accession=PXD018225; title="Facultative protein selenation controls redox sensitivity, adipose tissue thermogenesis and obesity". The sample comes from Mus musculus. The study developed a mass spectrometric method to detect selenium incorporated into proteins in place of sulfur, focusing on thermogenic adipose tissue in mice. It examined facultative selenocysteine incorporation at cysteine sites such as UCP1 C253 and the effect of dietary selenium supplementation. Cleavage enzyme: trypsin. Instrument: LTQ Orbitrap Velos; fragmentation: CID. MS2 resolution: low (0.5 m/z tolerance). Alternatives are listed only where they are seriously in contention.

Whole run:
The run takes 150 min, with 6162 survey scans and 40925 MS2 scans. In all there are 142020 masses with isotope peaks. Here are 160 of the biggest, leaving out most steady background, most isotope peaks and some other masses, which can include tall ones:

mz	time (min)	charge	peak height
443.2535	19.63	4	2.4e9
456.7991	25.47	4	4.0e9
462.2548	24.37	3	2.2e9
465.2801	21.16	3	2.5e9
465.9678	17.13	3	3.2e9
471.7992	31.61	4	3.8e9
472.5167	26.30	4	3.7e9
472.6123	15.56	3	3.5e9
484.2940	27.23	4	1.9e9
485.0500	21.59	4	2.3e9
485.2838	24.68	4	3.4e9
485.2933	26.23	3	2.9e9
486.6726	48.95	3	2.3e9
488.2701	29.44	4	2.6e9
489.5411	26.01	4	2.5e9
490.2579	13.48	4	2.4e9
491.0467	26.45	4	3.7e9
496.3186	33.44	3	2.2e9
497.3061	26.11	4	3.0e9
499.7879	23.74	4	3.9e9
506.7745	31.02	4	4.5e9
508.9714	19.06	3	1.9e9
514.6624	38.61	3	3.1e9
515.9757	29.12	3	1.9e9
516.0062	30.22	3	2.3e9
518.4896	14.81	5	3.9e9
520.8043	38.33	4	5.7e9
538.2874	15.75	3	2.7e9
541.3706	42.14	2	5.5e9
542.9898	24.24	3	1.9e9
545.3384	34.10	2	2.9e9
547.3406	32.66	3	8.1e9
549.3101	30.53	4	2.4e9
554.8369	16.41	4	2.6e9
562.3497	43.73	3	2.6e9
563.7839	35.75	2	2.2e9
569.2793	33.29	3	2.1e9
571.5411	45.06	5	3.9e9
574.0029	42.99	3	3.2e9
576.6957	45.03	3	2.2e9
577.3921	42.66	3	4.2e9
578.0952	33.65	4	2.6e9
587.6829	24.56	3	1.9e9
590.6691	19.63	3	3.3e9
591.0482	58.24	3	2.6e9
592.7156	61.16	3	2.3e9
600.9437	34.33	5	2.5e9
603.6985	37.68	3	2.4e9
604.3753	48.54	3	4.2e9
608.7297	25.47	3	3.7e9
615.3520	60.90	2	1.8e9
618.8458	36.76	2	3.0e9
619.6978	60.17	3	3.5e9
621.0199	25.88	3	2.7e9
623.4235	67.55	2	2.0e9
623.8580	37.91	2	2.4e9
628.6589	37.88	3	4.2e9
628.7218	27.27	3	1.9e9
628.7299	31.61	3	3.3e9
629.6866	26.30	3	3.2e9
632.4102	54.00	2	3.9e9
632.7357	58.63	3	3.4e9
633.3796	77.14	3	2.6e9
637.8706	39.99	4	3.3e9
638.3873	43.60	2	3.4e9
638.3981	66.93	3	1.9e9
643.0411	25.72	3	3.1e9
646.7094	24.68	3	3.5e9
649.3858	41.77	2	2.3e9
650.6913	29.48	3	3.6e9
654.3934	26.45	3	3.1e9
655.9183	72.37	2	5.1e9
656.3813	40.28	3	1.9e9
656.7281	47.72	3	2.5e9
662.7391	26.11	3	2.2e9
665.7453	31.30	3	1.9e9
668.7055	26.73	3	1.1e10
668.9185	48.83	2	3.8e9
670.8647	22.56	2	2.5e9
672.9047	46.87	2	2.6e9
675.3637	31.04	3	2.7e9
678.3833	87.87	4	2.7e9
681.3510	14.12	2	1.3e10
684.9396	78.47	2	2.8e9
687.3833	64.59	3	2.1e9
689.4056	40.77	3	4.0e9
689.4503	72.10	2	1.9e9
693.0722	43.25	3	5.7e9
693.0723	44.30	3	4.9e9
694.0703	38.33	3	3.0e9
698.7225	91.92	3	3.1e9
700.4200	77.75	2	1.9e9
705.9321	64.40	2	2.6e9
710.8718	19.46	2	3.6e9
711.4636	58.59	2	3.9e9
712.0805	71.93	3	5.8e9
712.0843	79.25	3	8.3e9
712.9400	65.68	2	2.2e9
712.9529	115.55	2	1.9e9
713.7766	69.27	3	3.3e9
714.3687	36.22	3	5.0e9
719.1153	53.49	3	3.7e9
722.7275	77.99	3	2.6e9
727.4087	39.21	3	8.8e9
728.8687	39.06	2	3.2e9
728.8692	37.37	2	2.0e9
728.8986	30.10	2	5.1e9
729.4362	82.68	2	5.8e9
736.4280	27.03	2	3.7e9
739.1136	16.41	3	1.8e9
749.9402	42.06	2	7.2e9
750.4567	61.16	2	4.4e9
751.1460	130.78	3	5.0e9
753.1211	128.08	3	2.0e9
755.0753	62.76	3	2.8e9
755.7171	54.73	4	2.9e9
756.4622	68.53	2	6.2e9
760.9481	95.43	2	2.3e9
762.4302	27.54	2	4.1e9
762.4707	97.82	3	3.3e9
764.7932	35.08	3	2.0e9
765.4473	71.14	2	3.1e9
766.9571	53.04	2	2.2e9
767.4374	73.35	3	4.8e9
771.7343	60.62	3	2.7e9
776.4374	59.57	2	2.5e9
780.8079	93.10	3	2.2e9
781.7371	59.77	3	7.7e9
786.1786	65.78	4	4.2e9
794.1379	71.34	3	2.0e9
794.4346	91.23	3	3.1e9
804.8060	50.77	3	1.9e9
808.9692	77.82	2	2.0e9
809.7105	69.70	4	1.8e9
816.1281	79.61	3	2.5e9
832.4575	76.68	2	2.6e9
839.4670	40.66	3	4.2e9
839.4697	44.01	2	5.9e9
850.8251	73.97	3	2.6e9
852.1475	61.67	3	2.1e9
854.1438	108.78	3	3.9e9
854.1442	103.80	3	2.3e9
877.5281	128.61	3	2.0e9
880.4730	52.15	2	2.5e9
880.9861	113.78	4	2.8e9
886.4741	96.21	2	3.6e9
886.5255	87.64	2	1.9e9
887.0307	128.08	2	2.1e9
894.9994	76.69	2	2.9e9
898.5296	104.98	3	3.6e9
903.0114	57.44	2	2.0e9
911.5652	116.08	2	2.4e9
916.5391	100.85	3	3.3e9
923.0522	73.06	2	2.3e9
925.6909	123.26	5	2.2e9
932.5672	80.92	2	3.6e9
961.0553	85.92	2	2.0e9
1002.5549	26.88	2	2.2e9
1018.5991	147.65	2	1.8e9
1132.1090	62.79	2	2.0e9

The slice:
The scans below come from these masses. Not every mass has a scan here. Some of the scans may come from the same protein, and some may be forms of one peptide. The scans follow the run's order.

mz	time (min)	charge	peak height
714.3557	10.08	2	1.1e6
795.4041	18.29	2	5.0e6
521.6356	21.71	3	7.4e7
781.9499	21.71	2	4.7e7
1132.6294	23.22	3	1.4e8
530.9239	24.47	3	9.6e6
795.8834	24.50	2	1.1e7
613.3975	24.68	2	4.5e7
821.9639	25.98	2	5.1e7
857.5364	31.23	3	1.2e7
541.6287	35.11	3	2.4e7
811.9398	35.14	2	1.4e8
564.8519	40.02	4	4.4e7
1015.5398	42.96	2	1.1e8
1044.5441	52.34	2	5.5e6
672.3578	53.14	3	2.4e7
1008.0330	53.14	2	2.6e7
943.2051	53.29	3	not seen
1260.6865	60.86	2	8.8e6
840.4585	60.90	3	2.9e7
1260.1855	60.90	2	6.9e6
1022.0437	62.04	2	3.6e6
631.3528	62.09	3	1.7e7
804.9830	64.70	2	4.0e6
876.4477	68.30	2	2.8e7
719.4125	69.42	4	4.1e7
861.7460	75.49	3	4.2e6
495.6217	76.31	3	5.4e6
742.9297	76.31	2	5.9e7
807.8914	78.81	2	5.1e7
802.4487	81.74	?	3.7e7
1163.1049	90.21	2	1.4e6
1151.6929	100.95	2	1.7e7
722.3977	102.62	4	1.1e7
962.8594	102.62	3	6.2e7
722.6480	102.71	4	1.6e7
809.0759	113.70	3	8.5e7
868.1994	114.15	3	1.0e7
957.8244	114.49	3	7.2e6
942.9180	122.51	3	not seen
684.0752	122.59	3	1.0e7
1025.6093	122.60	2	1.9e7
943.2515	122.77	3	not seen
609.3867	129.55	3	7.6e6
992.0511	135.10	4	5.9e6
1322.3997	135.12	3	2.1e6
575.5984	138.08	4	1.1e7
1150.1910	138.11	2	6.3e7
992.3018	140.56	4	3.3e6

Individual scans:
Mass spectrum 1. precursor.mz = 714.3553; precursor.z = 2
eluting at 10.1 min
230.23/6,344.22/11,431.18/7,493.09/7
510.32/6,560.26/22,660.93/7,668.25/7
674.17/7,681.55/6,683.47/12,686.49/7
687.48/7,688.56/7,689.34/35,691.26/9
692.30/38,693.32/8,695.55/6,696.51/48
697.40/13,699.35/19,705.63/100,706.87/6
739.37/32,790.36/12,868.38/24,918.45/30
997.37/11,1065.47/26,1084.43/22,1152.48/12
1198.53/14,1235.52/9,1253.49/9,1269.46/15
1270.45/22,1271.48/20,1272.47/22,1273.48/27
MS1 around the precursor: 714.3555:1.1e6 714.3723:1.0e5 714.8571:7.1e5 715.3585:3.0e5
Assignment: (tmt)-NSEETQFSTR - 0.99
Peak labels: 510.32 (y4), 739.37 (y6), 868.38 (y7), 997.37 (y8), 1084.43 (y9), 344.22 (b1), 431.18 (b2), 560.26 (b3), 689.34 (b4), 790.36 (b5), 918.45 (b6), 1065.47 (b7), 1152.48 (b8), 1253.49 (b9), 493.09 (y4-NH3), 1235.52 (b9-H2O), 705.63 (prec-H2O^2)

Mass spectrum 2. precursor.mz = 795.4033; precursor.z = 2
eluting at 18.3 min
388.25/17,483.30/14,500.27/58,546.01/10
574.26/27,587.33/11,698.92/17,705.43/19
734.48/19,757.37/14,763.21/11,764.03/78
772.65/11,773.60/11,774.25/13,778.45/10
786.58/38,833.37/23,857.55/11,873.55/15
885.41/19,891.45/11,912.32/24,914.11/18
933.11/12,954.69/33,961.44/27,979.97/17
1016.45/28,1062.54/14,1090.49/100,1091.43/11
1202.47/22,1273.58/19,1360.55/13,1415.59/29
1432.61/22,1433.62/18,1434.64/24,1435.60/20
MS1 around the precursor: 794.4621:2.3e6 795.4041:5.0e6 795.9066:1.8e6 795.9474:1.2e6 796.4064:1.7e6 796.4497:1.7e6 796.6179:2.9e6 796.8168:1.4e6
Assignment: (tmt)-SAWMQQEPVER - 0.99
Peak labels: 500.27 (y4), 757.37 (y6), 885.41 (y7), 1016.45 (y8), 1202.47 (y9), 1273.58 (y10), 388.25 (b2), 574.26 (b3), 705.43 (b4), 833.37 (b5), 961.44 (b6), 1090.49 (b7), 1415.59 (b10), 483.30 (y4-NH3), 1062.54 (a7), 786.58 (prec-H2O^2), 1091.43 (b7 isotope)

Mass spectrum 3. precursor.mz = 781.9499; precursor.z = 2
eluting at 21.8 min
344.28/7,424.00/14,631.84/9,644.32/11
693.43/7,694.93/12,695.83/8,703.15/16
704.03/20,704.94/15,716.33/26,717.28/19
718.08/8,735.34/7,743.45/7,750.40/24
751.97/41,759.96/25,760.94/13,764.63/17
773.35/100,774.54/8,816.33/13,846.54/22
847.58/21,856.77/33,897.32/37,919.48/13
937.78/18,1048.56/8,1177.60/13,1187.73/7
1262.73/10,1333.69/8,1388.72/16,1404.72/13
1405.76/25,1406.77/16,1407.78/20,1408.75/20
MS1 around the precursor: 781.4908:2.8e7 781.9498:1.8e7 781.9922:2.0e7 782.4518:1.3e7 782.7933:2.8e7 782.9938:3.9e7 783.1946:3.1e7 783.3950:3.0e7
Assignment: (tmt)-REELIGIAYNR - 0.99
Peak labels: 693.43 (y6), 919.48 (y8), 1048.56 (y9), 1177.60 (y10), 644.32 (b3), 1388.72 (b10), 694.93 (b10^2)

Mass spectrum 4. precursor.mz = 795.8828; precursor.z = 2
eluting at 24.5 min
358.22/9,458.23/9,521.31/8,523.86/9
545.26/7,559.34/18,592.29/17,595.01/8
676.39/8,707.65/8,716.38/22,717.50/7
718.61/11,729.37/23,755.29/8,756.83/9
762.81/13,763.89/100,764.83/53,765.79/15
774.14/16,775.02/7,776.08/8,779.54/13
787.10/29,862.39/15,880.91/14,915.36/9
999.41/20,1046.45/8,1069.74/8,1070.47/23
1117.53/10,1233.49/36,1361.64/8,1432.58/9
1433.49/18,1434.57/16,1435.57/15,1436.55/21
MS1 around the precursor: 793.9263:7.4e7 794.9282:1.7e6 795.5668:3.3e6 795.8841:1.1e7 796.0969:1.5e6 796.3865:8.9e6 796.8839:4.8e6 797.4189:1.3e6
Assignment: (tmt)-QYAHWMAAC(nem)R - 0.99
Peak labels: 545.26 (y4), 676.39 (y5), 862.39 (y6), 999.41 (y7), 1070.47 (y8), 1233.49 (y9), 358.22 (b1), 521.31 (b2), 592.29 (b3), 729.37 (b4), 915.36 (b5), 458.23 (b5^2), 1046.45 (b6), 523.86 (b6^2), 1117.53 (b7), 559.34 (b7^2), 595.01 (b8^2), 787.10 (prec-H2O^2)

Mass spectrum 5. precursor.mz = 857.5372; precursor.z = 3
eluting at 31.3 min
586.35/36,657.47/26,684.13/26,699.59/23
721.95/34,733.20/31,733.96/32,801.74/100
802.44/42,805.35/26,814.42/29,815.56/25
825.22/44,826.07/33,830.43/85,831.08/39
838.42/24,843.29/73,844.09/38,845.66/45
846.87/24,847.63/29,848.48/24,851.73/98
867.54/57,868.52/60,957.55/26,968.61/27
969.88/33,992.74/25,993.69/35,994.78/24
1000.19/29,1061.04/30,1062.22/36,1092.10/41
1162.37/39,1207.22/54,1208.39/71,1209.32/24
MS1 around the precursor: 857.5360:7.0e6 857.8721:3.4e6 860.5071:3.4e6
Assignment: (tmt)-SQQPLK(tmt)PQVHTPIAPIK(tmt) at M+1 - 0.55
Peak labels: 586.35 (y3), 657.47 (y4), 867.54 (y6), 968.61 (y7), 733.20 (b9^2), 801.74 (b10^2), 957.55 (b13^2), 992.74 (b14^2)

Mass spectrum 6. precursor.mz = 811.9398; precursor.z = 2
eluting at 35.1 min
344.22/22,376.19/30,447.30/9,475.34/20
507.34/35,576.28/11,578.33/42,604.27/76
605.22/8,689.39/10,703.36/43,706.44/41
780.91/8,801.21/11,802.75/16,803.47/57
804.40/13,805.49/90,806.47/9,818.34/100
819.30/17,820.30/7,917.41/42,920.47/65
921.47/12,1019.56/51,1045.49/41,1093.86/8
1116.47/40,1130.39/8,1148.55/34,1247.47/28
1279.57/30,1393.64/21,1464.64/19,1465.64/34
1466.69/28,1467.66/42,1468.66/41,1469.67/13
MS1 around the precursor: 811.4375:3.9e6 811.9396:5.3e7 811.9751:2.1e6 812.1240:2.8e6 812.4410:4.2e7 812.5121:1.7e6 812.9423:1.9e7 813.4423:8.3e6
Assignment: (tmt)-NMEVDVQAMK(tmt) - 0.99
Peak labels: 376.19 (y1), 507.34 (y2), 578.33 (y3), 706.44 (y4), 805.49 (y5), 920.47 (y6), 1019.56 (y7), 1148.55 (y8), 1279.57 (y9), 344.22 (b1), 475.34 (b2), 604.27 (b3), 703.36 (b4), 818.34 (b5), 917.41 (b6), 1045.49 (b7), 1116.47 (b8), 1247.47 (b9), 689.39 (y4-NH3), 447.30 (a2), 576.28 (a3), 802.75 (prec-H2O^2), 605.22 (b3 isotope), 806.47 (y5 isotope), 819.30 (b5 isotope), 921.47 (y6 isotope)

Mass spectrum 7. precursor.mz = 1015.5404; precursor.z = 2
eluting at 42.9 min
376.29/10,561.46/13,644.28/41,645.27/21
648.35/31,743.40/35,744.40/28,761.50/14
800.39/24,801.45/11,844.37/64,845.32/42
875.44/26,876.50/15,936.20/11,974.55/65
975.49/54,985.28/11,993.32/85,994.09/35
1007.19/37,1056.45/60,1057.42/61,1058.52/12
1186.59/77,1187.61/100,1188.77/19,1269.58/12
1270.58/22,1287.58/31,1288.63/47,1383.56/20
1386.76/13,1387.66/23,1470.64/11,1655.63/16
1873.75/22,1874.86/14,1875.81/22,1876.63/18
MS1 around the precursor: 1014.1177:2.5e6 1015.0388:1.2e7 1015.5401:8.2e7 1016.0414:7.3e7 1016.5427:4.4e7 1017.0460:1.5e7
Assignment: (tmt)-GC(nem)EVTPDVNISGQK(tmt) - 0.99
Peak labels: 376.29 (y1), 561.46 (y3), 648.35 (y4), 761.50 (y5), 875.44 (y6), 974.55 (y7), 1186.59 (y9), 1287.58 (y10), 1386.76 (y11), 644.28 (b3), 743.40 (b4), 844.37 (b5), 1056.45 (b7), 1269.58 (b9), 1270.58 (y10-NH3), 645.27 (b3 isotope), 845.32 (b5 isotope), 876.50 (y6 isotope)

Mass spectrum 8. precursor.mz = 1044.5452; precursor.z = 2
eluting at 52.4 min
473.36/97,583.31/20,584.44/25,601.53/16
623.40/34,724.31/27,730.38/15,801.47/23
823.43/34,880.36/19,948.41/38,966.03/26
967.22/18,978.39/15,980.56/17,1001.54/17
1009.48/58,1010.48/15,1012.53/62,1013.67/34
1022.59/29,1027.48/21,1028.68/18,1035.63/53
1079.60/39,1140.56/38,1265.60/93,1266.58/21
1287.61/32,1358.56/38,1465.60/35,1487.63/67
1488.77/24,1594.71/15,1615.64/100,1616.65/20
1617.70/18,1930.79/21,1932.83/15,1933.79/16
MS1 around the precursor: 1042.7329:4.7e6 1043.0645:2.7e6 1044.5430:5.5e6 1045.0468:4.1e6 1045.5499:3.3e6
Assignment: (tmt)-TYETVGEMFAEQPK(tmt) - 0.99
Peak labels: 473.36 (y2), 601.53 (y3), 730.38 (y4), 801.47 (y5), 948.41 (y6), 1079.60 (y7), 1265.60 (y9), 1465.60 (y11), 1594.71 (y12), 623.40 (b3), 724.31 (b4), 823.43 (b5), 880.36 (b6), 1009.48 (b7), 1140.56 (b8), 1287.61 (b9), 1358.56 (b10), 1487.63 (b11), 1615.64 (b12), 583.31 (y3-H2O), 584.44 (y3-NH3), 1035.63 (prec-H2O^2), 1010.48 (b7 isotope), 1266.58 (y9 isotope), 1488.77 (b11 isotope), 1616.65 (b12 isotope)

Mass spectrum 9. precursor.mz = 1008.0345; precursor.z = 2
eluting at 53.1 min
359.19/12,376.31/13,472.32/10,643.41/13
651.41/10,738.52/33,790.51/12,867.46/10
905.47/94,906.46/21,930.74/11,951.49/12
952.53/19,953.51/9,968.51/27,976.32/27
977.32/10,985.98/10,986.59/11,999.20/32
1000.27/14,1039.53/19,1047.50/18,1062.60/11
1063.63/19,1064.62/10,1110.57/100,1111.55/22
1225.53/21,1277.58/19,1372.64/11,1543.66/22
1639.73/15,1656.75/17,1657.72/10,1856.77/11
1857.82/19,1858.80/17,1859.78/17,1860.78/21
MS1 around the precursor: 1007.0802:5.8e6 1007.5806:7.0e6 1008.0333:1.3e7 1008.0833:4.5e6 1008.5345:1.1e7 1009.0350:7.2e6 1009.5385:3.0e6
Assignment: (tmt)-ELGNFDAATESFQK(tmt) - 0.99
Peak labels: 376.31 (y1), 651.41 (y3), 738.52 (y4), 867.46 (y5), 968.51 (y6), 1039.53 (y7), 1110.57 (y8), 1225.53 (y9), 1372.64 (y10), 1543.66 (y12), 1656.75 (y13), 359.19 (b1), 472.32 (b2), 643.41 (b4), 790.51 (b5), 905.47 (b6), 976.32 (b7), 1047.50 (b8), 1277.58 (b10), 1639.73 (b13), 951.49 (y6-NH3), 999.20 (prec-H2O^2), 906.46 (b6 isotope), 977.32 (b7 isotope), 1111.55 (y8 isotope), 1657.72 (y13 isotope)

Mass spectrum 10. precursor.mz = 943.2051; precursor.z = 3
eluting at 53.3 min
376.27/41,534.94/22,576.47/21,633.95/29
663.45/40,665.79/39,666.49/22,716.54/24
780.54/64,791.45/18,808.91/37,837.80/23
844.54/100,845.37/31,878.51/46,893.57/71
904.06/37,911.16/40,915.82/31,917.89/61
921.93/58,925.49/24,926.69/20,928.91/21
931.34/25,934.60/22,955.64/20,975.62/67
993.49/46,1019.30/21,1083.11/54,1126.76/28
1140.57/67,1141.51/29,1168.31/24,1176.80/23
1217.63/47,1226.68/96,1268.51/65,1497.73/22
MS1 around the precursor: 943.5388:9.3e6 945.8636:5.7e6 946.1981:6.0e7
Assignment: (tmt)-K(tmt)VAVVLM(ox)DTQGAFDSQSTVK(tmt) - 0.99
Peak labels: 376.27 (y1), 576.47 (y3), 663.45 (y4), 791.45 (y5), 878.51 (y6), 993.49 (y7), 1140.57 (y8), 1268.51 (y10), 1497.73 (y12), 955.64 (b5), 534.94 (b6^2), 665.79 (b8^2), 716.54 (b9^2), 780.54 (b10^2), 808.91 (b11^2), 844.54 (b12^2), 917.89 (b13^2), 975.62 (b14^2), 1019.30 (b15^2), 1083.11 (b16^2), 1126.76 (b17^2), 1226.68 (b19^2), 1168.31 (b18-H2O^2), 1217.63 (b19-H2O^2), 1141.51 (y8 isotope)

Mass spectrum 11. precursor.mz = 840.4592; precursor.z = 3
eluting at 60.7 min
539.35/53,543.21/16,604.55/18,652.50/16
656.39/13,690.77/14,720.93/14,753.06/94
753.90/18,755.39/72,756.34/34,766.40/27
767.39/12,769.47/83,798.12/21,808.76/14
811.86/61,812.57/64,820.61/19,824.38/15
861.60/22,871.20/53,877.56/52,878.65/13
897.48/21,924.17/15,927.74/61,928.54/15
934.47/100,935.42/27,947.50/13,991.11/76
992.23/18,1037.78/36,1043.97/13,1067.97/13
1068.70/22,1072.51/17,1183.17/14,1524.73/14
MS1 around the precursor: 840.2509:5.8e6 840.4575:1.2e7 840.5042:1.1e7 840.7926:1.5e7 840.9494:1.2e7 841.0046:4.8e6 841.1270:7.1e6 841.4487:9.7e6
Assignment: (tmt)-TK(tmt)EYTAC(nem)ELMNIYK(tmt) - 0.99
Peak labels: 539.35 (y2), 652.50 (y3), 766.40 (y4), 897.48 (y5), 690.77 (b7^2), 755.39 (b8^2), 811.86 (b9^2), 877.56 (b10^2), 934.47 (b11^2), 991.11 (b12^2), 1072.51 (b13^2), 767.39 (y4 isotope)

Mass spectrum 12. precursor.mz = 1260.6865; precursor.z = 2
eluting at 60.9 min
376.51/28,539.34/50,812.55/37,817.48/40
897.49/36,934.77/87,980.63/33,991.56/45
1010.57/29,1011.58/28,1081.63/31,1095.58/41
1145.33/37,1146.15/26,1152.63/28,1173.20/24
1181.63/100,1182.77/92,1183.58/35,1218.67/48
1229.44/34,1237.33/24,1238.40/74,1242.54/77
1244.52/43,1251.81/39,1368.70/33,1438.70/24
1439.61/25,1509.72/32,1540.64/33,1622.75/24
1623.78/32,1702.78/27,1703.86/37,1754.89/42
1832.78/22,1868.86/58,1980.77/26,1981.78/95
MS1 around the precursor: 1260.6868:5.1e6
Assignment: (tmt)-TK(tmt)EYTAC(nem)ELMNIYK(tmt) at M+1 - 0.75 / (tmt)-TK(tmt)EYTAC(nem)ELMN(deam)IYK(tmt) - 0.25
Deamidation and a 13C precursor both add about 1 Da.
Peak labels for the first candidate: 376.51 (y1), 539.34 (y2), 897.49 (y5), 1010.57 (y6), 1438.70 (y9), 1702.78 (y11), 817.48 (b3), 980.63 (b4), 1081.63 (b5), 1152.63 (b6), 1509.72 (b8), 1622.75 (b9), 934.77 (b11^2), 1980.77 (b12), 1439.61 (y9 isotope)

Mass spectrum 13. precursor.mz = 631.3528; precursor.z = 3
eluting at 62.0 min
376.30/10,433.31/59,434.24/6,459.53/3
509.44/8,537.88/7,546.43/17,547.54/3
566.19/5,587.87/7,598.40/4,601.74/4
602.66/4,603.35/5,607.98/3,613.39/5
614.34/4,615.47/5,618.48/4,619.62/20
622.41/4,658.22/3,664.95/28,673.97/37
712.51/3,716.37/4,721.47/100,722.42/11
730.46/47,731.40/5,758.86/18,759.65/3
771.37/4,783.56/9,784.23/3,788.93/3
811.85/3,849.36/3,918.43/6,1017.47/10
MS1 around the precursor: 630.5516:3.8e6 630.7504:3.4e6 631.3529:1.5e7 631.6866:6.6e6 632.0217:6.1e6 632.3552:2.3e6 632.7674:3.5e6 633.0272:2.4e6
Assignment: (tmt)-C(nem)AEIFVGGQSIGK(tmt) - 0.99
Peak labels: 376.30 (y1), 433.31 (y2), 546.43 (y3), 658.22 (b3), 771.37 (b4), 918.43 (b5), 1017.47 (b6), 509.44 (b6^2), 537.88 (b7^2), 673.97 (b10^2), 730.46 (b11^2), 758.86 (b12^2), 615.47 (y4-H2O), 664.95 (b10-H2O^2), 721.47 (b11-H2O^2), 434.24 (y2 isotope), 547.54 (y3 isotope)

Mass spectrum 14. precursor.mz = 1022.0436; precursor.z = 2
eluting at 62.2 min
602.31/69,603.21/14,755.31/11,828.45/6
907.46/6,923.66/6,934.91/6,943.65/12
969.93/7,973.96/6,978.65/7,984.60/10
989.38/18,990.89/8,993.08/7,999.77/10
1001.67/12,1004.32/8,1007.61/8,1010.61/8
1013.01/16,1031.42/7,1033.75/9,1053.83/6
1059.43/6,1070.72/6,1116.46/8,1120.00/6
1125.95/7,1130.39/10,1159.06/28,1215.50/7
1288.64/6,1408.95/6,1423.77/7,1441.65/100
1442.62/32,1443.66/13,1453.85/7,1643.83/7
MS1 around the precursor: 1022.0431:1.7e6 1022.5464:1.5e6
Assignment: (tmt)-GISDPLTVFEHTEAAAR - 0.90
Peak labels: 755.31 (y7), 1031.42 (y9), 1130.39 (y10), 1441.65 (y13), 1643.83 (y15), 602.31 (b4), 1288.64 (b10), 828.45 (b13^2), 934.91 (b16^2), 1423.77 (y13-H2O), 984.60 (a8), 1013.01 (prec-H2O^2), 603.21 (b4 isotope), 1442.62 (y13 isotope)

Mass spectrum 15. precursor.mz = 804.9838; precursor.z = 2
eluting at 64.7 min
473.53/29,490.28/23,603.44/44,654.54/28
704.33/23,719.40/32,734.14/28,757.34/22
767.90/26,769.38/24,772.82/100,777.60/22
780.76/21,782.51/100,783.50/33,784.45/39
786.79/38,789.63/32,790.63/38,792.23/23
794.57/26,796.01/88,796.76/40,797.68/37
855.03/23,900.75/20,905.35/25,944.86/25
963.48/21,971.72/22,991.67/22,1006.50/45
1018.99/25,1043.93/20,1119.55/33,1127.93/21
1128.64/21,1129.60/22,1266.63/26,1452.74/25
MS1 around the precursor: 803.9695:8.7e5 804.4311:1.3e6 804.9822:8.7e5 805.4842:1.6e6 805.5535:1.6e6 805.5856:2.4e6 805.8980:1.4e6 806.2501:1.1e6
Assignment: (tmt)-LFITWTNQK(tmt) - 0.99
Peak labels: 719.40 (y4), 905.35 (y5), 1006.50 (y6), 1119.55 (y7), 1266.63 (y8), 490.28 (b2), 603.44 (b3), 704.33 (b4), 991.67 (b6), 796.01 (prec-H2O^2), 796.76 (prec-NH3^2)

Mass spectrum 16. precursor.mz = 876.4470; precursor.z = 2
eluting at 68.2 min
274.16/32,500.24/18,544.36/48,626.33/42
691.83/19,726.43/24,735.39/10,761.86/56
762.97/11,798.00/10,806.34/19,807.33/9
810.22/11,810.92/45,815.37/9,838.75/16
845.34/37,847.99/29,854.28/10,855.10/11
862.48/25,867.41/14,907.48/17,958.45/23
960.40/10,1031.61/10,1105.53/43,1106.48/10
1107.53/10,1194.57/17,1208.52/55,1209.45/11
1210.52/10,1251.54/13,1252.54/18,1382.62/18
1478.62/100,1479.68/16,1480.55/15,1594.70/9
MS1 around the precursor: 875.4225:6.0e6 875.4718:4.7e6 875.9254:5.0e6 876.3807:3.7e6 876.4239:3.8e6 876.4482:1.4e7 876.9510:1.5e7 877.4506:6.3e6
Assignment: (tmt)-AQDTAELFFED(-h2o)VR - 0.70 / (tmt)-AQDTAELFFE(-h2o)DVR - 0.20
These differ only in where the modification sits.
Peak labels for the first candidate: 274.16 (y2), 500.24 (y4), 907.48 (y7), 1107.53 (y9), 1208.52 (y10), 726.43 (y12^2), 544.36 (b3), 845.34 (b6), 958.45 (b7), 1105.53 (b8), 1252.54 (b9), 1478.62 (b11), 867.41 (prec-H2O^2), 1106.48 (b8 isotope), 1209.45 (y10 isotope), 1479.68 (b11 isotope)

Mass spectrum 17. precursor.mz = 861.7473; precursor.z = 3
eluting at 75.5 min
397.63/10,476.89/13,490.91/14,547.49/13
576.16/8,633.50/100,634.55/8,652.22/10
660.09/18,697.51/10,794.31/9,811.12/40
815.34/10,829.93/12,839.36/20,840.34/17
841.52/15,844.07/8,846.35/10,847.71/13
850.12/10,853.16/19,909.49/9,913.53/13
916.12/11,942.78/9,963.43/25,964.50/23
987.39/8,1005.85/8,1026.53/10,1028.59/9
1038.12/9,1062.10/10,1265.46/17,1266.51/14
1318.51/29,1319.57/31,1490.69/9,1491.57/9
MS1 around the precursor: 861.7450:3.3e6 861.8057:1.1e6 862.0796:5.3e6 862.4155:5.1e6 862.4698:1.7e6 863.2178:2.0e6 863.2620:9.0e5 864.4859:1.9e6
Assignment: (tmt)-EGGHSD(-h2o)WLGDPEEPLTGFSWR - 0.65 / (tmt)-EGGHS(-h2o)DWLGDPEEPLTGFSWR - 0.15 / (tmt)-E(-h2o)GGHSDWLGDPEEPLTGFSWR - 0.05
These differ only in where the modification sits.
Peak labels for the first candidate: 652.22 (y5), 963.43 (y8), 1318.51 (y11), 660.09 (y11^2), 1490.69 (y13), 987.39 (y17^2), 794.31 (b6), 397.63 (b6^2), 490.91 (b7^2), 547.49 (b8^2), 576.16 (b9^2), 1265.46 (b10), 633.50 (b10^2), 1491.57 (b12), 811.12 (b13^2), 916.12 (b15^2), 1266.51 (b10 isotope)

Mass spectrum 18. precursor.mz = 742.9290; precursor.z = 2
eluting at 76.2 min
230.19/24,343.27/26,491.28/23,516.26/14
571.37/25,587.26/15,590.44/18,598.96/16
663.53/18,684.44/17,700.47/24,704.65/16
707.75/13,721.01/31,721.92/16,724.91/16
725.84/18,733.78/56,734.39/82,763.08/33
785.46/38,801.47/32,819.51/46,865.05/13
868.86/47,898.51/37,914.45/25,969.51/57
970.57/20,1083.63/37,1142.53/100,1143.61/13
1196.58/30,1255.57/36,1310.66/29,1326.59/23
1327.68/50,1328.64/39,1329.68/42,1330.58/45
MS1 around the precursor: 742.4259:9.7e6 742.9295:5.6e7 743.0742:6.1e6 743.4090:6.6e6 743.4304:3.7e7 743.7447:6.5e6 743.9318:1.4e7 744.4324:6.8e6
Assignment: (tmt)-LC(nem)LTLANLNR - 0.99
Peak labels: 516.26 (y4), 587.26 (y5), 700.47 (y6), 801.47 (y7), 914.45 (y8), 1142.53 (y9), 343.27 (b1), 571.37 (b2), 684.44 (b3), 785.46 (b4), 898.51 (b5), 969.51 (b6), 1083.63 (b7), 1196.58 (b8), 1310.66 (b9), 734.39 (prec-H2O^2), 970.57 (b6 isotope), 1143.61 (y9 isotope)

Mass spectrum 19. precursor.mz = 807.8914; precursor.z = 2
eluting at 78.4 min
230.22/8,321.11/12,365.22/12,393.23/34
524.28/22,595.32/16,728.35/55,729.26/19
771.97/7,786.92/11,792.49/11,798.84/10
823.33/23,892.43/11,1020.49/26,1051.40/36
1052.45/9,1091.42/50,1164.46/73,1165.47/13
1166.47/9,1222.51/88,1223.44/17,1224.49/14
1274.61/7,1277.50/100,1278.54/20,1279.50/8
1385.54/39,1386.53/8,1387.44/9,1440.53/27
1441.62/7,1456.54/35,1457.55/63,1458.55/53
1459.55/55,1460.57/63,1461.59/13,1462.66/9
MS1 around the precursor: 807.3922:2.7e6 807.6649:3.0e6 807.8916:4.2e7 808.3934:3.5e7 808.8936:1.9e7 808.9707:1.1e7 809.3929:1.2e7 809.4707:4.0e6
Assignment: (tmt)-YMAC(nem)C(nem)LLYR - 0.99
Peak labels: 792.49 (y5), 1020.49 (y6), 1091.42 (y7), 1222.51 (y8), 393.23 (b1), 524.28 (b2), 595.32 (b3), 823.33 (b4), 1051.40 (b5), 1164.46 (b6), 1277.50 (b7), 1440.53 (b8), 321.11 (y2-NH3), 365.22 (a1), 798.84 (prec-H2O^2), 1052.45 (b5 isotope), 1165.47 (b6 isotope), 1223.44 (y8 isotope), 1278.54 (b7 isotope), 1441.62 (b8 isotope)

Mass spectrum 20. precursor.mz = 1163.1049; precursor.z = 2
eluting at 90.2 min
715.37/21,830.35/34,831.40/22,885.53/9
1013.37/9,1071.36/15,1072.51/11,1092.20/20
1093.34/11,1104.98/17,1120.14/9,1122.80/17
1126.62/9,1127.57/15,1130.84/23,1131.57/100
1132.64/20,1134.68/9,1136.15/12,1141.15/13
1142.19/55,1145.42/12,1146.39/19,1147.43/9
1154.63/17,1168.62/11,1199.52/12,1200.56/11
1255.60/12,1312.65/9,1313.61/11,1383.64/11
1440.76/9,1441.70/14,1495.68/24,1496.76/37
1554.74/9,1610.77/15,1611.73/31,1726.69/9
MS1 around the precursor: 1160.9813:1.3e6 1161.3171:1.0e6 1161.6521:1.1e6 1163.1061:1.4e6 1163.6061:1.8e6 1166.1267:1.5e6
Assignment: (tmt)-IQEDDLQQLQLFTEYGR - 0.90
Peak labels: 885.53 (y7), 1013.37 (y8), 1126.62 (y9), 1495.68 (y12), 1610.77 (y13), 715.37 (b4), 830.35 (b5), 1071.36 (b7), 1199.52 (b8), 1312.65 (b9), 1440.76 (b10), 831.40 (b5 isotope), 1072.51 (b7 isotope), 1200.56 (b8 isotope)

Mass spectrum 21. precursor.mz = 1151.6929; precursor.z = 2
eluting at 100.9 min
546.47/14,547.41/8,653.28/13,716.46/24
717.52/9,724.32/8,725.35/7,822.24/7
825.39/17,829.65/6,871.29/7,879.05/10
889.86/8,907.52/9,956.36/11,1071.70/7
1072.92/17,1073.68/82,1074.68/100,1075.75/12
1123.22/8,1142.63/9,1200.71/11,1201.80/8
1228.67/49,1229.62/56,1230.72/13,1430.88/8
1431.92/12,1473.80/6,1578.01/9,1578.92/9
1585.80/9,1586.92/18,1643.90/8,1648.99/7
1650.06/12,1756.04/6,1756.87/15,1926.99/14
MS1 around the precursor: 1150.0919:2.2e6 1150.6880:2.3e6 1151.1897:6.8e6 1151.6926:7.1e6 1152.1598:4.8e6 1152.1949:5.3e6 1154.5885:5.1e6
Assignment: (tmt)-YMEAFK(tmt)PFLGIGLK(tmt) at M+1 - 0.99
Peak labels: 546.47 (y3), 716.46 (y5), 829.65 (y6), 1073.68 (y8), 1430.88 (y9), 1578.01 (y10), 1648.99 (y11), 825.39 (y11^2), 889.86 (y12^2), 653.28 (b3), 724.32 (b4), 871.29 (b5), 1228.67 (b6), 1585.80 (b9), 822.24 (b10^2), 1756.04 (b11), 1200.71 (a6), 717.52 (y5 isotope), 1578.92 (y10 isotope)

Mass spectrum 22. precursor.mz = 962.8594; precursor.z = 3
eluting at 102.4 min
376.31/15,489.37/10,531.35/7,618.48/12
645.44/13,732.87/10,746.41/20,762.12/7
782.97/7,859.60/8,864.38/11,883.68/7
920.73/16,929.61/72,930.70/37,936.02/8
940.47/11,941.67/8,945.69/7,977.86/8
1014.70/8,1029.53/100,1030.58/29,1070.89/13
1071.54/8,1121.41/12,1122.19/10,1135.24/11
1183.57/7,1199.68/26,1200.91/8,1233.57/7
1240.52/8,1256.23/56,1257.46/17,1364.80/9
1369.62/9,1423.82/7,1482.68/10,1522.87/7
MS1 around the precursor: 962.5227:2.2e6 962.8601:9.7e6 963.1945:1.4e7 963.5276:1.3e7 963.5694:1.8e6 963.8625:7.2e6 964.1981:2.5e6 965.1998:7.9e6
Assignment: (tmt)-TSINPSEAPPSIVNEDFLQELK(tmt) - 0.99
Peak labels: 376.31 (y1), 489.37 (y2), 618.48 (y3), 746.41 (y4), 859.60 (y5), 1364.80 (y9), 929.61 (y14^2), 1121.41 (y18^2), 531.35 (b3), 645.44 (b4), 1423.82 (b12), 1522.87 (b13), 762.12 (b13^2), 883.68 (b15^2), 1014.70 (b17^2), 1070.89 (b18^2), 1135.24 (b19^2), 1199.68 (b20^2), 1256.23 (b21^2), 920.73 (y14-H2O^2), 940.47 (b7-H2O), 1029.53 (b8 or y16^2)

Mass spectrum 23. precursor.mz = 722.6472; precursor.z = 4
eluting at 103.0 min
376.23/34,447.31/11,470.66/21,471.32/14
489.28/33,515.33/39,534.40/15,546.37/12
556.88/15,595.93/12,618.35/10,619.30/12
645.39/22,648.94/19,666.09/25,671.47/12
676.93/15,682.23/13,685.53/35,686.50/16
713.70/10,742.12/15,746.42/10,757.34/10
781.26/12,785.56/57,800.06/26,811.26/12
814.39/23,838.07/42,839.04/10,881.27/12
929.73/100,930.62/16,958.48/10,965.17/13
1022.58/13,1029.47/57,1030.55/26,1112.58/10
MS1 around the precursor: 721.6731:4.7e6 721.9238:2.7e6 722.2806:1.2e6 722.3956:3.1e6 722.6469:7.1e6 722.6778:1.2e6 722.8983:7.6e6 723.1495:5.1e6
Assignment: (tmt)-TSINPSEAPPSIVNEDFLQELK(tmt) at M+1 - 0.90
Peak labels: 376.23 (y1), 489.28 (y2), 618.35 (y3), 746.42 (y4), 881.27 (y13^2), 929.73 (y14^2), 965.17 (y15^2), 645.39 (b4), 958.48 (b7), 515.33 (b8^2), 471.32 (y2-H2O), 1112.58 (y18-H2O^2), 1029.47 (b8 or y16^2)

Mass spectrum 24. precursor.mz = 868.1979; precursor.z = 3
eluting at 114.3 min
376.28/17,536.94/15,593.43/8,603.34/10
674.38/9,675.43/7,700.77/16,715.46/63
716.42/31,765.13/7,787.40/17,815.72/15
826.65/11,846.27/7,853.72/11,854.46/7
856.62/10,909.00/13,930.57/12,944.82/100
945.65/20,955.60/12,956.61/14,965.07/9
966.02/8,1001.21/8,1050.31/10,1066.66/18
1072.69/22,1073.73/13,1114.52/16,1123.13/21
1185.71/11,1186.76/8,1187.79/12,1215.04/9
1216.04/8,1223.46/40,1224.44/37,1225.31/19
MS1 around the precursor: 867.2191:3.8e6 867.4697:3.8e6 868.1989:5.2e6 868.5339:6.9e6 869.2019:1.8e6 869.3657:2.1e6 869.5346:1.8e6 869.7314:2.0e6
Assignment: (tmt)-EIMALSVTETLIK(tmt)PLEK(tmt) - 0.99
Peak labels: 376.28 (y1), 715.46 (y4), 1072.69 (y5), 536.94 (y5^2), 1185.71 (y6), 765.13 (y9^2), 815.72 (y10^2), 909.00 (y12^2), 965.07 (y13^2), 1123.13 (y16^2), 603.34 (b3), 674.38 (b4), 787.40 (b5), 944.82 (b13^2), 955.60 (b7-H2O), 716.42 (y4 isotope), 1073.73 (y5 isotope), 1186.76 (y6 isotope)

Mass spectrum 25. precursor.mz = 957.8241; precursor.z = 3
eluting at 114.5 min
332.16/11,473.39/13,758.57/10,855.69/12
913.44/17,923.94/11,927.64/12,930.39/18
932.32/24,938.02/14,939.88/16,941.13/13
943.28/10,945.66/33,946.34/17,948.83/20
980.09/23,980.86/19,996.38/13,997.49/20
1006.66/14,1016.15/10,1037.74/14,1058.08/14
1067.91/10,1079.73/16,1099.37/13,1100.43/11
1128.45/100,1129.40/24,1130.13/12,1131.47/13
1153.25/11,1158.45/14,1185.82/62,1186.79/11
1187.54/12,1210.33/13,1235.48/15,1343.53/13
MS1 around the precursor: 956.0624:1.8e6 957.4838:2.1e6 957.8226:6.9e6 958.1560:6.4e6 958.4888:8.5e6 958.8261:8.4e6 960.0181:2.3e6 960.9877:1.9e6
Assignment: (ac)-AAFAVDPQAPTLGSEPMMLGSPTSPK(tmt) - 0.90
Peak labels: 473.39 (y2), 758.57 (y5), 980.09 (y17^2), 1079.73 (y19^2), 1128.45 (y20^2), 1185.82 (y21^2), 1235.48 (y22^2), 332.16 (b3), 913.44 (b9), 997.49 (y8-H2O), 1006.66 (y18-H2O^2)

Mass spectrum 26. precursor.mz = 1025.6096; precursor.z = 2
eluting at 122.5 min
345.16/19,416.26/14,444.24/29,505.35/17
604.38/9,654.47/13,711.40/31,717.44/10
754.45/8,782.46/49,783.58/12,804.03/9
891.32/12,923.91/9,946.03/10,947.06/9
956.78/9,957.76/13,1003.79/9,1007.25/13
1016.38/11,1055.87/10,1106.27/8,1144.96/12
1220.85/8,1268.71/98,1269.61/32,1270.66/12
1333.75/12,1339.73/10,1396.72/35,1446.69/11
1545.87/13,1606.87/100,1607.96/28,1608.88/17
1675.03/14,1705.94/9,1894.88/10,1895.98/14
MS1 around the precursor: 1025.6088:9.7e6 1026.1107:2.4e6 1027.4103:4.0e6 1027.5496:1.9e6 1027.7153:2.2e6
Assignment: (tmt)-DVPLGAPLC(nem)IIVEK(tmt) - 0.99
Peak labels: 505.35 (y2), 604.38 (y3), 717.44 (y4), 1268.71 (y8), 1339.73 (y9), 1396.72 (y10), 1606.87 (y12), 804.03 (y12^2), 1705.94 (y13), 345.16 (b1), 444.24 (b2), 654.47 (b4), 711.40 (b5), 782.46 (b6), 1333.75 (b10), 1446.69 (b11), 1545.87 (b12), 1675.03 (b13), 416.26 (a2), 754.45 (a6), 1016.38 (prec-H2O^2), 783.58 (b6 isotope), 1269.61 (y8 isotope), 1607.96 (y12 isotope)

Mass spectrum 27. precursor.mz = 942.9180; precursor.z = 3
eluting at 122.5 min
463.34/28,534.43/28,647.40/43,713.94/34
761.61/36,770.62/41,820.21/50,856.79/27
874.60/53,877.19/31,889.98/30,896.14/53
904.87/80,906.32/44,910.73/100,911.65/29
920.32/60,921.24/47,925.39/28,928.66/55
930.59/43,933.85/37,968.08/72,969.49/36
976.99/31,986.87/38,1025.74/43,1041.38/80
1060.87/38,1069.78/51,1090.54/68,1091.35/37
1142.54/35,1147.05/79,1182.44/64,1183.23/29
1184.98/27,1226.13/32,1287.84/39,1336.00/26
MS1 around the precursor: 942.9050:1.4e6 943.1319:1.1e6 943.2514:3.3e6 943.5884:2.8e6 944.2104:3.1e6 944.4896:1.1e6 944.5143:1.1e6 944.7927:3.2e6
Assignment: (tmt)-VAK(tmt)VEPAVSSIVNSIQVLASK(tmt) - 0.99
Peak labels: 463.34 (y2), 534.43 (y3), 647.40 (y4), 874.60 (y6), 1287.84 (y10), 856.79 (b4), 713.94 (b10^2), 770.62 (b11^2), 820.21 (b12^2), 877.19 (b13^2), 976.99 (b15^2), 1041.38 (b16^2), 1090.54 (b17^2), 1147.05 (b18^2), 1226.13 (b20^2)

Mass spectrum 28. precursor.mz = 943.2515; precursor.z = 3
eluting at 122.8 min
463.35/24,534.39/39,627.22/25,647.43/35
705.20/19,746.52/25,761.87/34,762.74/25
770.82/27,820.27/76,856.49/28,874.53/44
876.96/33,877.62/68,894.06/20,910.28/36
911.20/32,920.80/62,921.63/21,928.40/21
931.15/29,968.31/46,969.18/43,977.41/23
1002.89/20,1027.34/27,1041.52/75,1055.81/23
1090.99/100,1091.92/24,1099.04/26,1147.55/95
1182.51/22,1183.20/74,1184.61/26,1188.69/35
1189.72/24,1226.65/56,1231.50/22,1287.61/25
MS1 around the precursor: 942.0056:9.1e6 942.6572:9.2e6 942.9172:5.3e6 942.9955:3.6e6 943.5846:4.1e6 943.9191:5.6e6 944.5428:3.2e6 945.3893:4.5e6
Assignment: (tmt)-VAK(tmt)VEPAVSSIVNSIQVLASK(tmt) at M+1 - 0.70 / (tmt)-VAK(tmt)VEPAVSSIVN(deam)SIQVLASK(tmt) - 0.25
Deamidation and a 13C precursor both add about 1 Da.
Peak labels for the first candidate: 463.35 (y2), 534.39 (y3), 647.43 (y4), 746.52 (y5), 874.53 (y6), 1188.69 (y9), 627.22 (b8^2), 770.82 (b11^2), 820.27 (b12^2), 876.96 (b13^2), 920.80 (b14^2), 1041.52 (b16^2), 1090.99 (b17^2), 1147.55 (b18^2), 1183.20 (b19^2), 1226.65 (b20^2), 968.31 (b15-H2O^2), 856.49 (b4 or y6-H2O), 1189.72 (y9 isotope)

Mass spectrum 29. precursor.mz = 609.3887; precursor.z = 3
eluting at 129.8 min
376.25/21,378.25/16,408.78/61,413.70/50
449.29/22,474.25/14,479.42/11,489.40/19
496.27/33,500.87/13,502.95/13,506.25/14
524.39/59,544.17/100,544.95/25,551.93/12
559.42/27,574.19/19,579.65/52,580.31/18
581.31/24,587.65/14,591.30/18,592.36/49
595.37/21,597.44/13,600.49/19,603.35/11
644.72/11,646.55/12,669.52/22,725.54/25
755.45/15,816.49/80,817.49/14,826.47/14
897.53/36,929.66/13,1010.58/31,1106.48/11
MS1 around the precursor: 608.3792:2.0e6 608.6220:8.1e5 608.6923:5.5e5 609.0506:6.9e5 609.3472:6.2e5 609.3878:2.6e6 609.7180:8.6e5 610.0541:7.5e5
Assignment: (tmt)-MVVPVAALFT(-h2o)PLK(tmt) - 0.85
Peak labels: 376.25 (y1), 489.40 (y2), 816.49 (y5), 408.78 (y5^2), 929.66 (y6), 500.87 (y7^2), 559.42 (b3), 755.45 (b5), 826.47 (b6), 413.70 (b6^2), 897.53 (b7), 449.29 (b7^2), 1010.58 (b8), 579.65 (b9^2), 669.52 (y4 or b11^2), 603.35 (prec-H2O^3), 817.49 (y5 isotope)

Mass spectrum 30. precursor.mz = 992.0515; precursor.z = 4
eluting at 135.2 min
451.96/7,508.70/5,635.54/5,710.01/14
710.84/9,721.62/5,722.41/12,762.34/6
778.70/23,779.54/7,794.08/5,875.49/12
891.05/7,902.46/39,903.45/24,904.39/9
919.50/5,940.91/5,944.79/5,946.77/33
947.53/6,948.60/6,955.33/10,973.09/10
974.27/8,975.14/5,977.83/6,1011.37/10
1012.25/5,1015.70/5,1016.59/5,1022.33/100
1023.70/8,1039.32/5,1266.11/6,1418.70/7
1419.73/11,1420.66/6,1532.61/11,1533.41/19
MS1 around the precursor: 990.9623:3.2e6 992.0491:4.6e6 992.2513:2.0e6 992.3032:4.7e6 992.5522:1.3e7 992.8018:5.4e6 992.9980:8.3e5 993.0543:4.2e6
Assignment: (tmt)-NFSAIINPPQAC(nem)ILAIGASEDK(tmt)LIPADNEK(tmt) - 0.90
Peak labels: 902.46 (y6), 451.96 (y6^2), 1015.70 (y7), 944.79 (y13^2), 973.09 (y14^2), 762.34 (b5), 875.49 (b6), 1011.37 (b16^2), 1419.73 (b22^2), 1532.61 (b24^2), 903.45 (y6 isotope)

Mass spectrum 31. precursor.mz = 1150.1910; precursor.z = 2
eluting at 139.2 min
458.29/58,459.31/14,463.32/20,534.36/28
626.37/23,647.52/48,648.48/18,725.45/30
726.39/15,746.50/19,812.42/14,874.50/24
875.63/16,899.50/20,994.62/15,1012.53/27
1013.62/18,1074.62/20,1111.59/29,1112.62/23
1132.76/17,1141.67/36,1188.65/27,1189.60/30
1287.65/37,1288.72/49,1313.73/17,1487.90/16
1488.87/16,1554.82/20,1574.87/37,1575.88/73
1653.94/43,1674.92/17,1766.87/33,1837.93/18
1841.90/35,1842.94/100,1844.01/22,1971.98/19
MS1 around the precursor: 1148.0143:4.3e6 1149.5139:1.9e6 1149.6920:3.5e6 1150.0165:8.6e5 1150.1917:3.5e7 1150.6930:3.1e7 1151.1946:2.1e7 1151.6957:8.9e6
Against scan 27, this peptide measures about 527.36 Da lighter. Recurring here: scan 27's y2, y3, y4, y6 and y10.
Assignment: (tmt)-VEPAVSSIVNSIQVLASK(tmt) - 0.99
Peak labels: 463.32 (y2), 534.36 (y3), 647.52 (y4), 746.50 (y5), 874.50 (y6), 1074.62 (y8), 1188.65 (y9), 1287.65 (y10), 1487.90 (y12), 1574.87 (y13), 1841.90 (y16), 458.29 (b2), 626.37 (b4), 725.45 (b5), 812.42 (b6), 899.50 (b7), 1012.53 (b8), 1111.59 (b9), 994.62 (b8-H2O), 459.31 (b2 isotope), 648.48 (y4 isotope), 726.39 (b5 isotope), 875.63 (y6 isotope), 1013.62 (b8 isotope), 1112.62 (b9 isotope), 1488.87 (y12 isotope)

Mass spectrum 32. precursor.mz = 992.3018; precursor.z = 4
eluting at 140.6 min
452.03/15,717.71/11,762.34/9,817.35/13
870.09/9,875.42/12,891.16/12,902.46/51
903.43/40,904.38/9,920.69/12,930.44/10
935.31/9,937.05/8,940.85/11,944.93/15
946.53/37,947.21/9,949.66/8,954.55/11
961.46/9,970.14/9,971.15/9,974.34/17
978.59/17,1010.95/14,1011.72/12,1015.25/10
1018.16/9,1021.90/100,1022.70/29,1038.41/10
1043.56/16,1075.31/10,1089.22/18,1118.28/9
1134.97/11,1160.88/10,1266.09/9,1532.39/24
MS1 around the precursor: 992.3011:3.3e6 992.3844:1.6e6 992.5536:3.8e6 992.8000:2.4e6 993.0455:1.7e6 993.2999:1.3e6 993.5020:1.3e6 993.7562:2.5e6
Assignment: (tmt)-NFSAIINPPQAC(nem)ILAIGASEDK(tmt)LIPADNEK(tmt) at M+1 - 0.60
Peak labels: 902.46 (y6), 452.03 (y6^2), 762.34 (b5), 875.42 (b6), 954.55 (b15^2), 1010.95 (b16^2), 1075.31 (b18^2), 1532.39 (b24^2)

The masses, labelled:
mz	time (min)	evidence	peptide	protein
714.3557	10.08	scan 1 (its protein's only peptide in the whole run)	(tmt)-NSEETQFSTR	Cgrrf1 (rests on one peptide)
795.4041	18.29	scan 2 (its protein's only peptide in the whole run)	(tmt)-SAWMQQEPVER	Bop1 (rests on one peptide)
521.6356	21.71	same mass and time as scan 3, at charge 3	(tmt)-REELIGIAYNR	Fermt2
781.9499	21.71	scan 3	(tmt)-REELIGIAYNR	Fermt2
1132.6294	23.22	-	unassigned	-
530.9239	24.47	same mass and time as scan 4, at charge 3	(tmt)-QYAHWMAAC(nem)R	Fermt2
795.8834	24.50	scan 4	(tmt)-QYAHWMAAC(nem)R	Fermt2
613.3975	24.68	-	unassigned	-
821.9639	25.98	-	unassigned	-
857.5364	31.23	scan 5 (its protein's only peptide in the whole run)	(tmt)-SQQPLK(tmt)PQVHTPIAPIK(tmt) at M+1 (uncertain)	Scyl2, if the peptide is right (rests on one peptide)
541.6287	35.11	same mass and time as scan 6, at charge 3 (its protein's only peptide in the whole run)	(tmt)-NMEVDVQAMK(tmt)	Sgpl1 (rests on one peptide)
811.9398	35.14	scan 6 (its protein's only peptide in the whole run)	(tmt)-NMEVDVQAMK(tmt)	Sgpl1 (rests on one peptide)
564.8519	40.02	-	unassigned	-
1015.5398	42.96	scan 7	(tmt)-GC(nem)EVTPDVNISGQK(tmt)	Fermt2
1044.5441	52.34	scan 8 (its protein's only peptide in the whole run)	(tmt)-TYETVGEMFAEQPK(tmt)	Snx33 (rests on one peptide)
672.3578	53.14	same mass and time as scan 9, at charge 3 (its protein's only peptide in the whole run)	(tmt)-ELGNFDAATESFQK(tmt)	Ttc13 (rests on one peptide)
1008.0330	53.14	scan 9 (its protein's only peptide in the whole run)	(tmt)-ELGNFDAATESFQK(tmt)	Ttc13 (rests on one peptide)
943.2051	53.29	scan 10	(tmt)-K(tmt)VAVVLM(ox)DTQGAFDSQSTVK(tmt)	Atl3
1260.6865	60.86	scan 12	(tmt)-TK(tmt)EYTAC(nem)ELMNIYK(tmt) at M+1 (uncertain)	Farsb
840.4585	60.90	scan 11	(tmt)-TK(tmt)EYTAC(nem)ELMNIYK(tmt)	Farsb
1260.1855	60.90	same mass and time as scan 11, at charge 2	(tmt)-TK(tmt)EYTAC(nem)ELMNIYK(tmt)	Farsb
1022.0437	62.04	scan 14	(tmt)-GISDPLTVFEHTEAAAR	Agps
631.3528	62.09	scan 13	(tmt)-C(nem)AEIFVGGQSIGK(tmt)	Farsb
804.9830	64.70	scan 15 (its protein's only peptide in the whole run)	(tmt)-LFITWTNQK(tmt)	Ints11 (rests on one peptide)
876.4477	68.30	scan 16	(tmt)-AQDTAELFFED(-h2o)VR (site uncertain)	Acadl
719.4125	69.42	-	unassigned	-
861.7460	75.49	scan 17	(tmt)-EGGHSD(-h2o)WLGDPEEPLTGFSWR (site uncertain)	Atl3
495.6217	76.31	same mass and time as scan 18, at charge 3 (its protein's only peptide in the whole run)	(tmt)-LC(nem)LTLANLNR	Pex11a (rests on one peptide)
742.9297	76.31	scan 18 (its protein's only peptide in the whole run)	(tmt)-LC(nem)LTLANLNR	Pex11a (rests on one peptide)
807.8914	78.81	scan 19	(tmt)-YMAC(nem)C(nem)LLYR	Tuba1a (or a close relative)
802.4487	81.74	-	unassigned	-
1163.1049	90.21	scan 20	(tmt)-IQEDDLQQLQLFTEYGR	Atl3
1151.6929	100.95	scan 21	(tmt)-YMEAFK(tmt)PFLGIGLK(tmt) at M+1	Kpnb1
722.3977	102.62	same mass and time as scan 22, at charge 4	(tmt)-TSINPSEAPPSIVNEDFLQELK(tmt)	Agps
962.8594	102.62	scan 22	(tmt)-TSINPSEAPPSIVNEDFLQELK(tmt)	Agps
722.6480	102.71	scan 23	(tmt)-TSINPSEAPPSIVNEDFLQELK(tmt) at M+1	Agps
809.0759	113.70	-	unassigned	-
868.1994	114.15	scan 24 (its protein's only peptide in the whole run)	(tmt)-EIMALSVTETLIK(tmt)PLEK(tmt)	Arhgap10 (rests on one peptide)
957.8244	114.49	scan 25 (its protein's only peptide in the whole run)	(ac)-AAFAVDPQAPTLGSEPMMLGSPTSPK(tmt)	Nup35 (rests on one peptide)
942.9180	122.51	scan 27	(tmt)-VAK(tmt)VEPAVSSIVNSIQVLASK(tmt)	Rrbp1
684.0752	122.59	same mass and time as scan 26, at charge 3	(tmt)-DVPLGAPLC(nem)IIVEK(tmt)	Dlat
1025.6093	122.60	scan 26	(tmt)-DVPLGAPLC(nem)IIVEK(tmt)	Dlat
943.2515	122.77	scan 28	(tmt)-VAK(tmt)VEPAVSSIVNSIQVLASK(tmt) at M+1 (uncertain)	Rrbp1
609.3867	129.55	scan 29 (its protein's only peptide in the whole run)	(tmt)-MVVPVAALFT(-h2o)PLK(tmt)	Sec23a (rests on one peptide)
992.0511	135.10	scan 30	(tmt)-NFSAIINPPQAC(nem)ILAIGASEDK(tmt)LIPADNEK(tmt)	Dlat
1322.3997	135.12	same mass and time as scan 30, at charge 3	(tmt)-NFSAIINPPQAC(nem)ILAIGASEDK(tmt)LIPADNEK(tmt)	Dlat
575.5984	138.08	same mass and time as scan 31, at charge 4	(tmt)-VEPAVSSIVNSIQVLASK(tmt)	Rrbp1
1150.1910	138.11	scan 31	(tmt)-VEPAVSSIVNSIQVLASK(tmt)	Rrbp1
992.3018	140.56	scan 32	(tmt)-NFSAIINPPQAC(nem)ILAIGASEDK(tmt)LIPADNEK(tmt) at M+1 (uncertain)	Dlat, if the peptide is right

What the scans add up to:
- Scans 3, 4 and 7: 3 peptides of Fermitin family homolog 2 (Fermt2, Q8CIB5). These scans cover residues 425-438, 463-472 and 582-592 of its 680 residues.
- Scans 10, 17 and 20: 3 peptides of Atlastin-3 (Atl3, Q91YH5). These scans cover residues 89-109, 135-154 and 178-194 of its 541 residues.
- Scans 11, 12 and 13: 2 peptides of Phenylalanine--tRNA ligase beta subunit (Farsb, Q9WUA2). These scans cover residues 189-202 and 548-560 of its 589 residues.
- Scans 14, 22 and 23: 2 peptides of Alkyldihydroxyacetonephosphate synthase, peroxisomal (Agps, Q8C0I1). These scans cover residues 135-156 and 574-590 of its 645 residues.
- Scans 26 and 30: 2 peptides of Dihydrolipoyllysine-residue acetyltransferase component of pyruvate dehydrogenase complex, mitochondrial (Dlat, Q8BMF4). These scans cover residues 282-295 and 570-599 of its 642 residues. Scan 32 may belong here too.
- Scans 27, 28 and 31: 2 peptides of Ribosome-binding protein 1 (Rrbp1, Q99PL5). These scans cover residues 146-166 of its 1605 residues.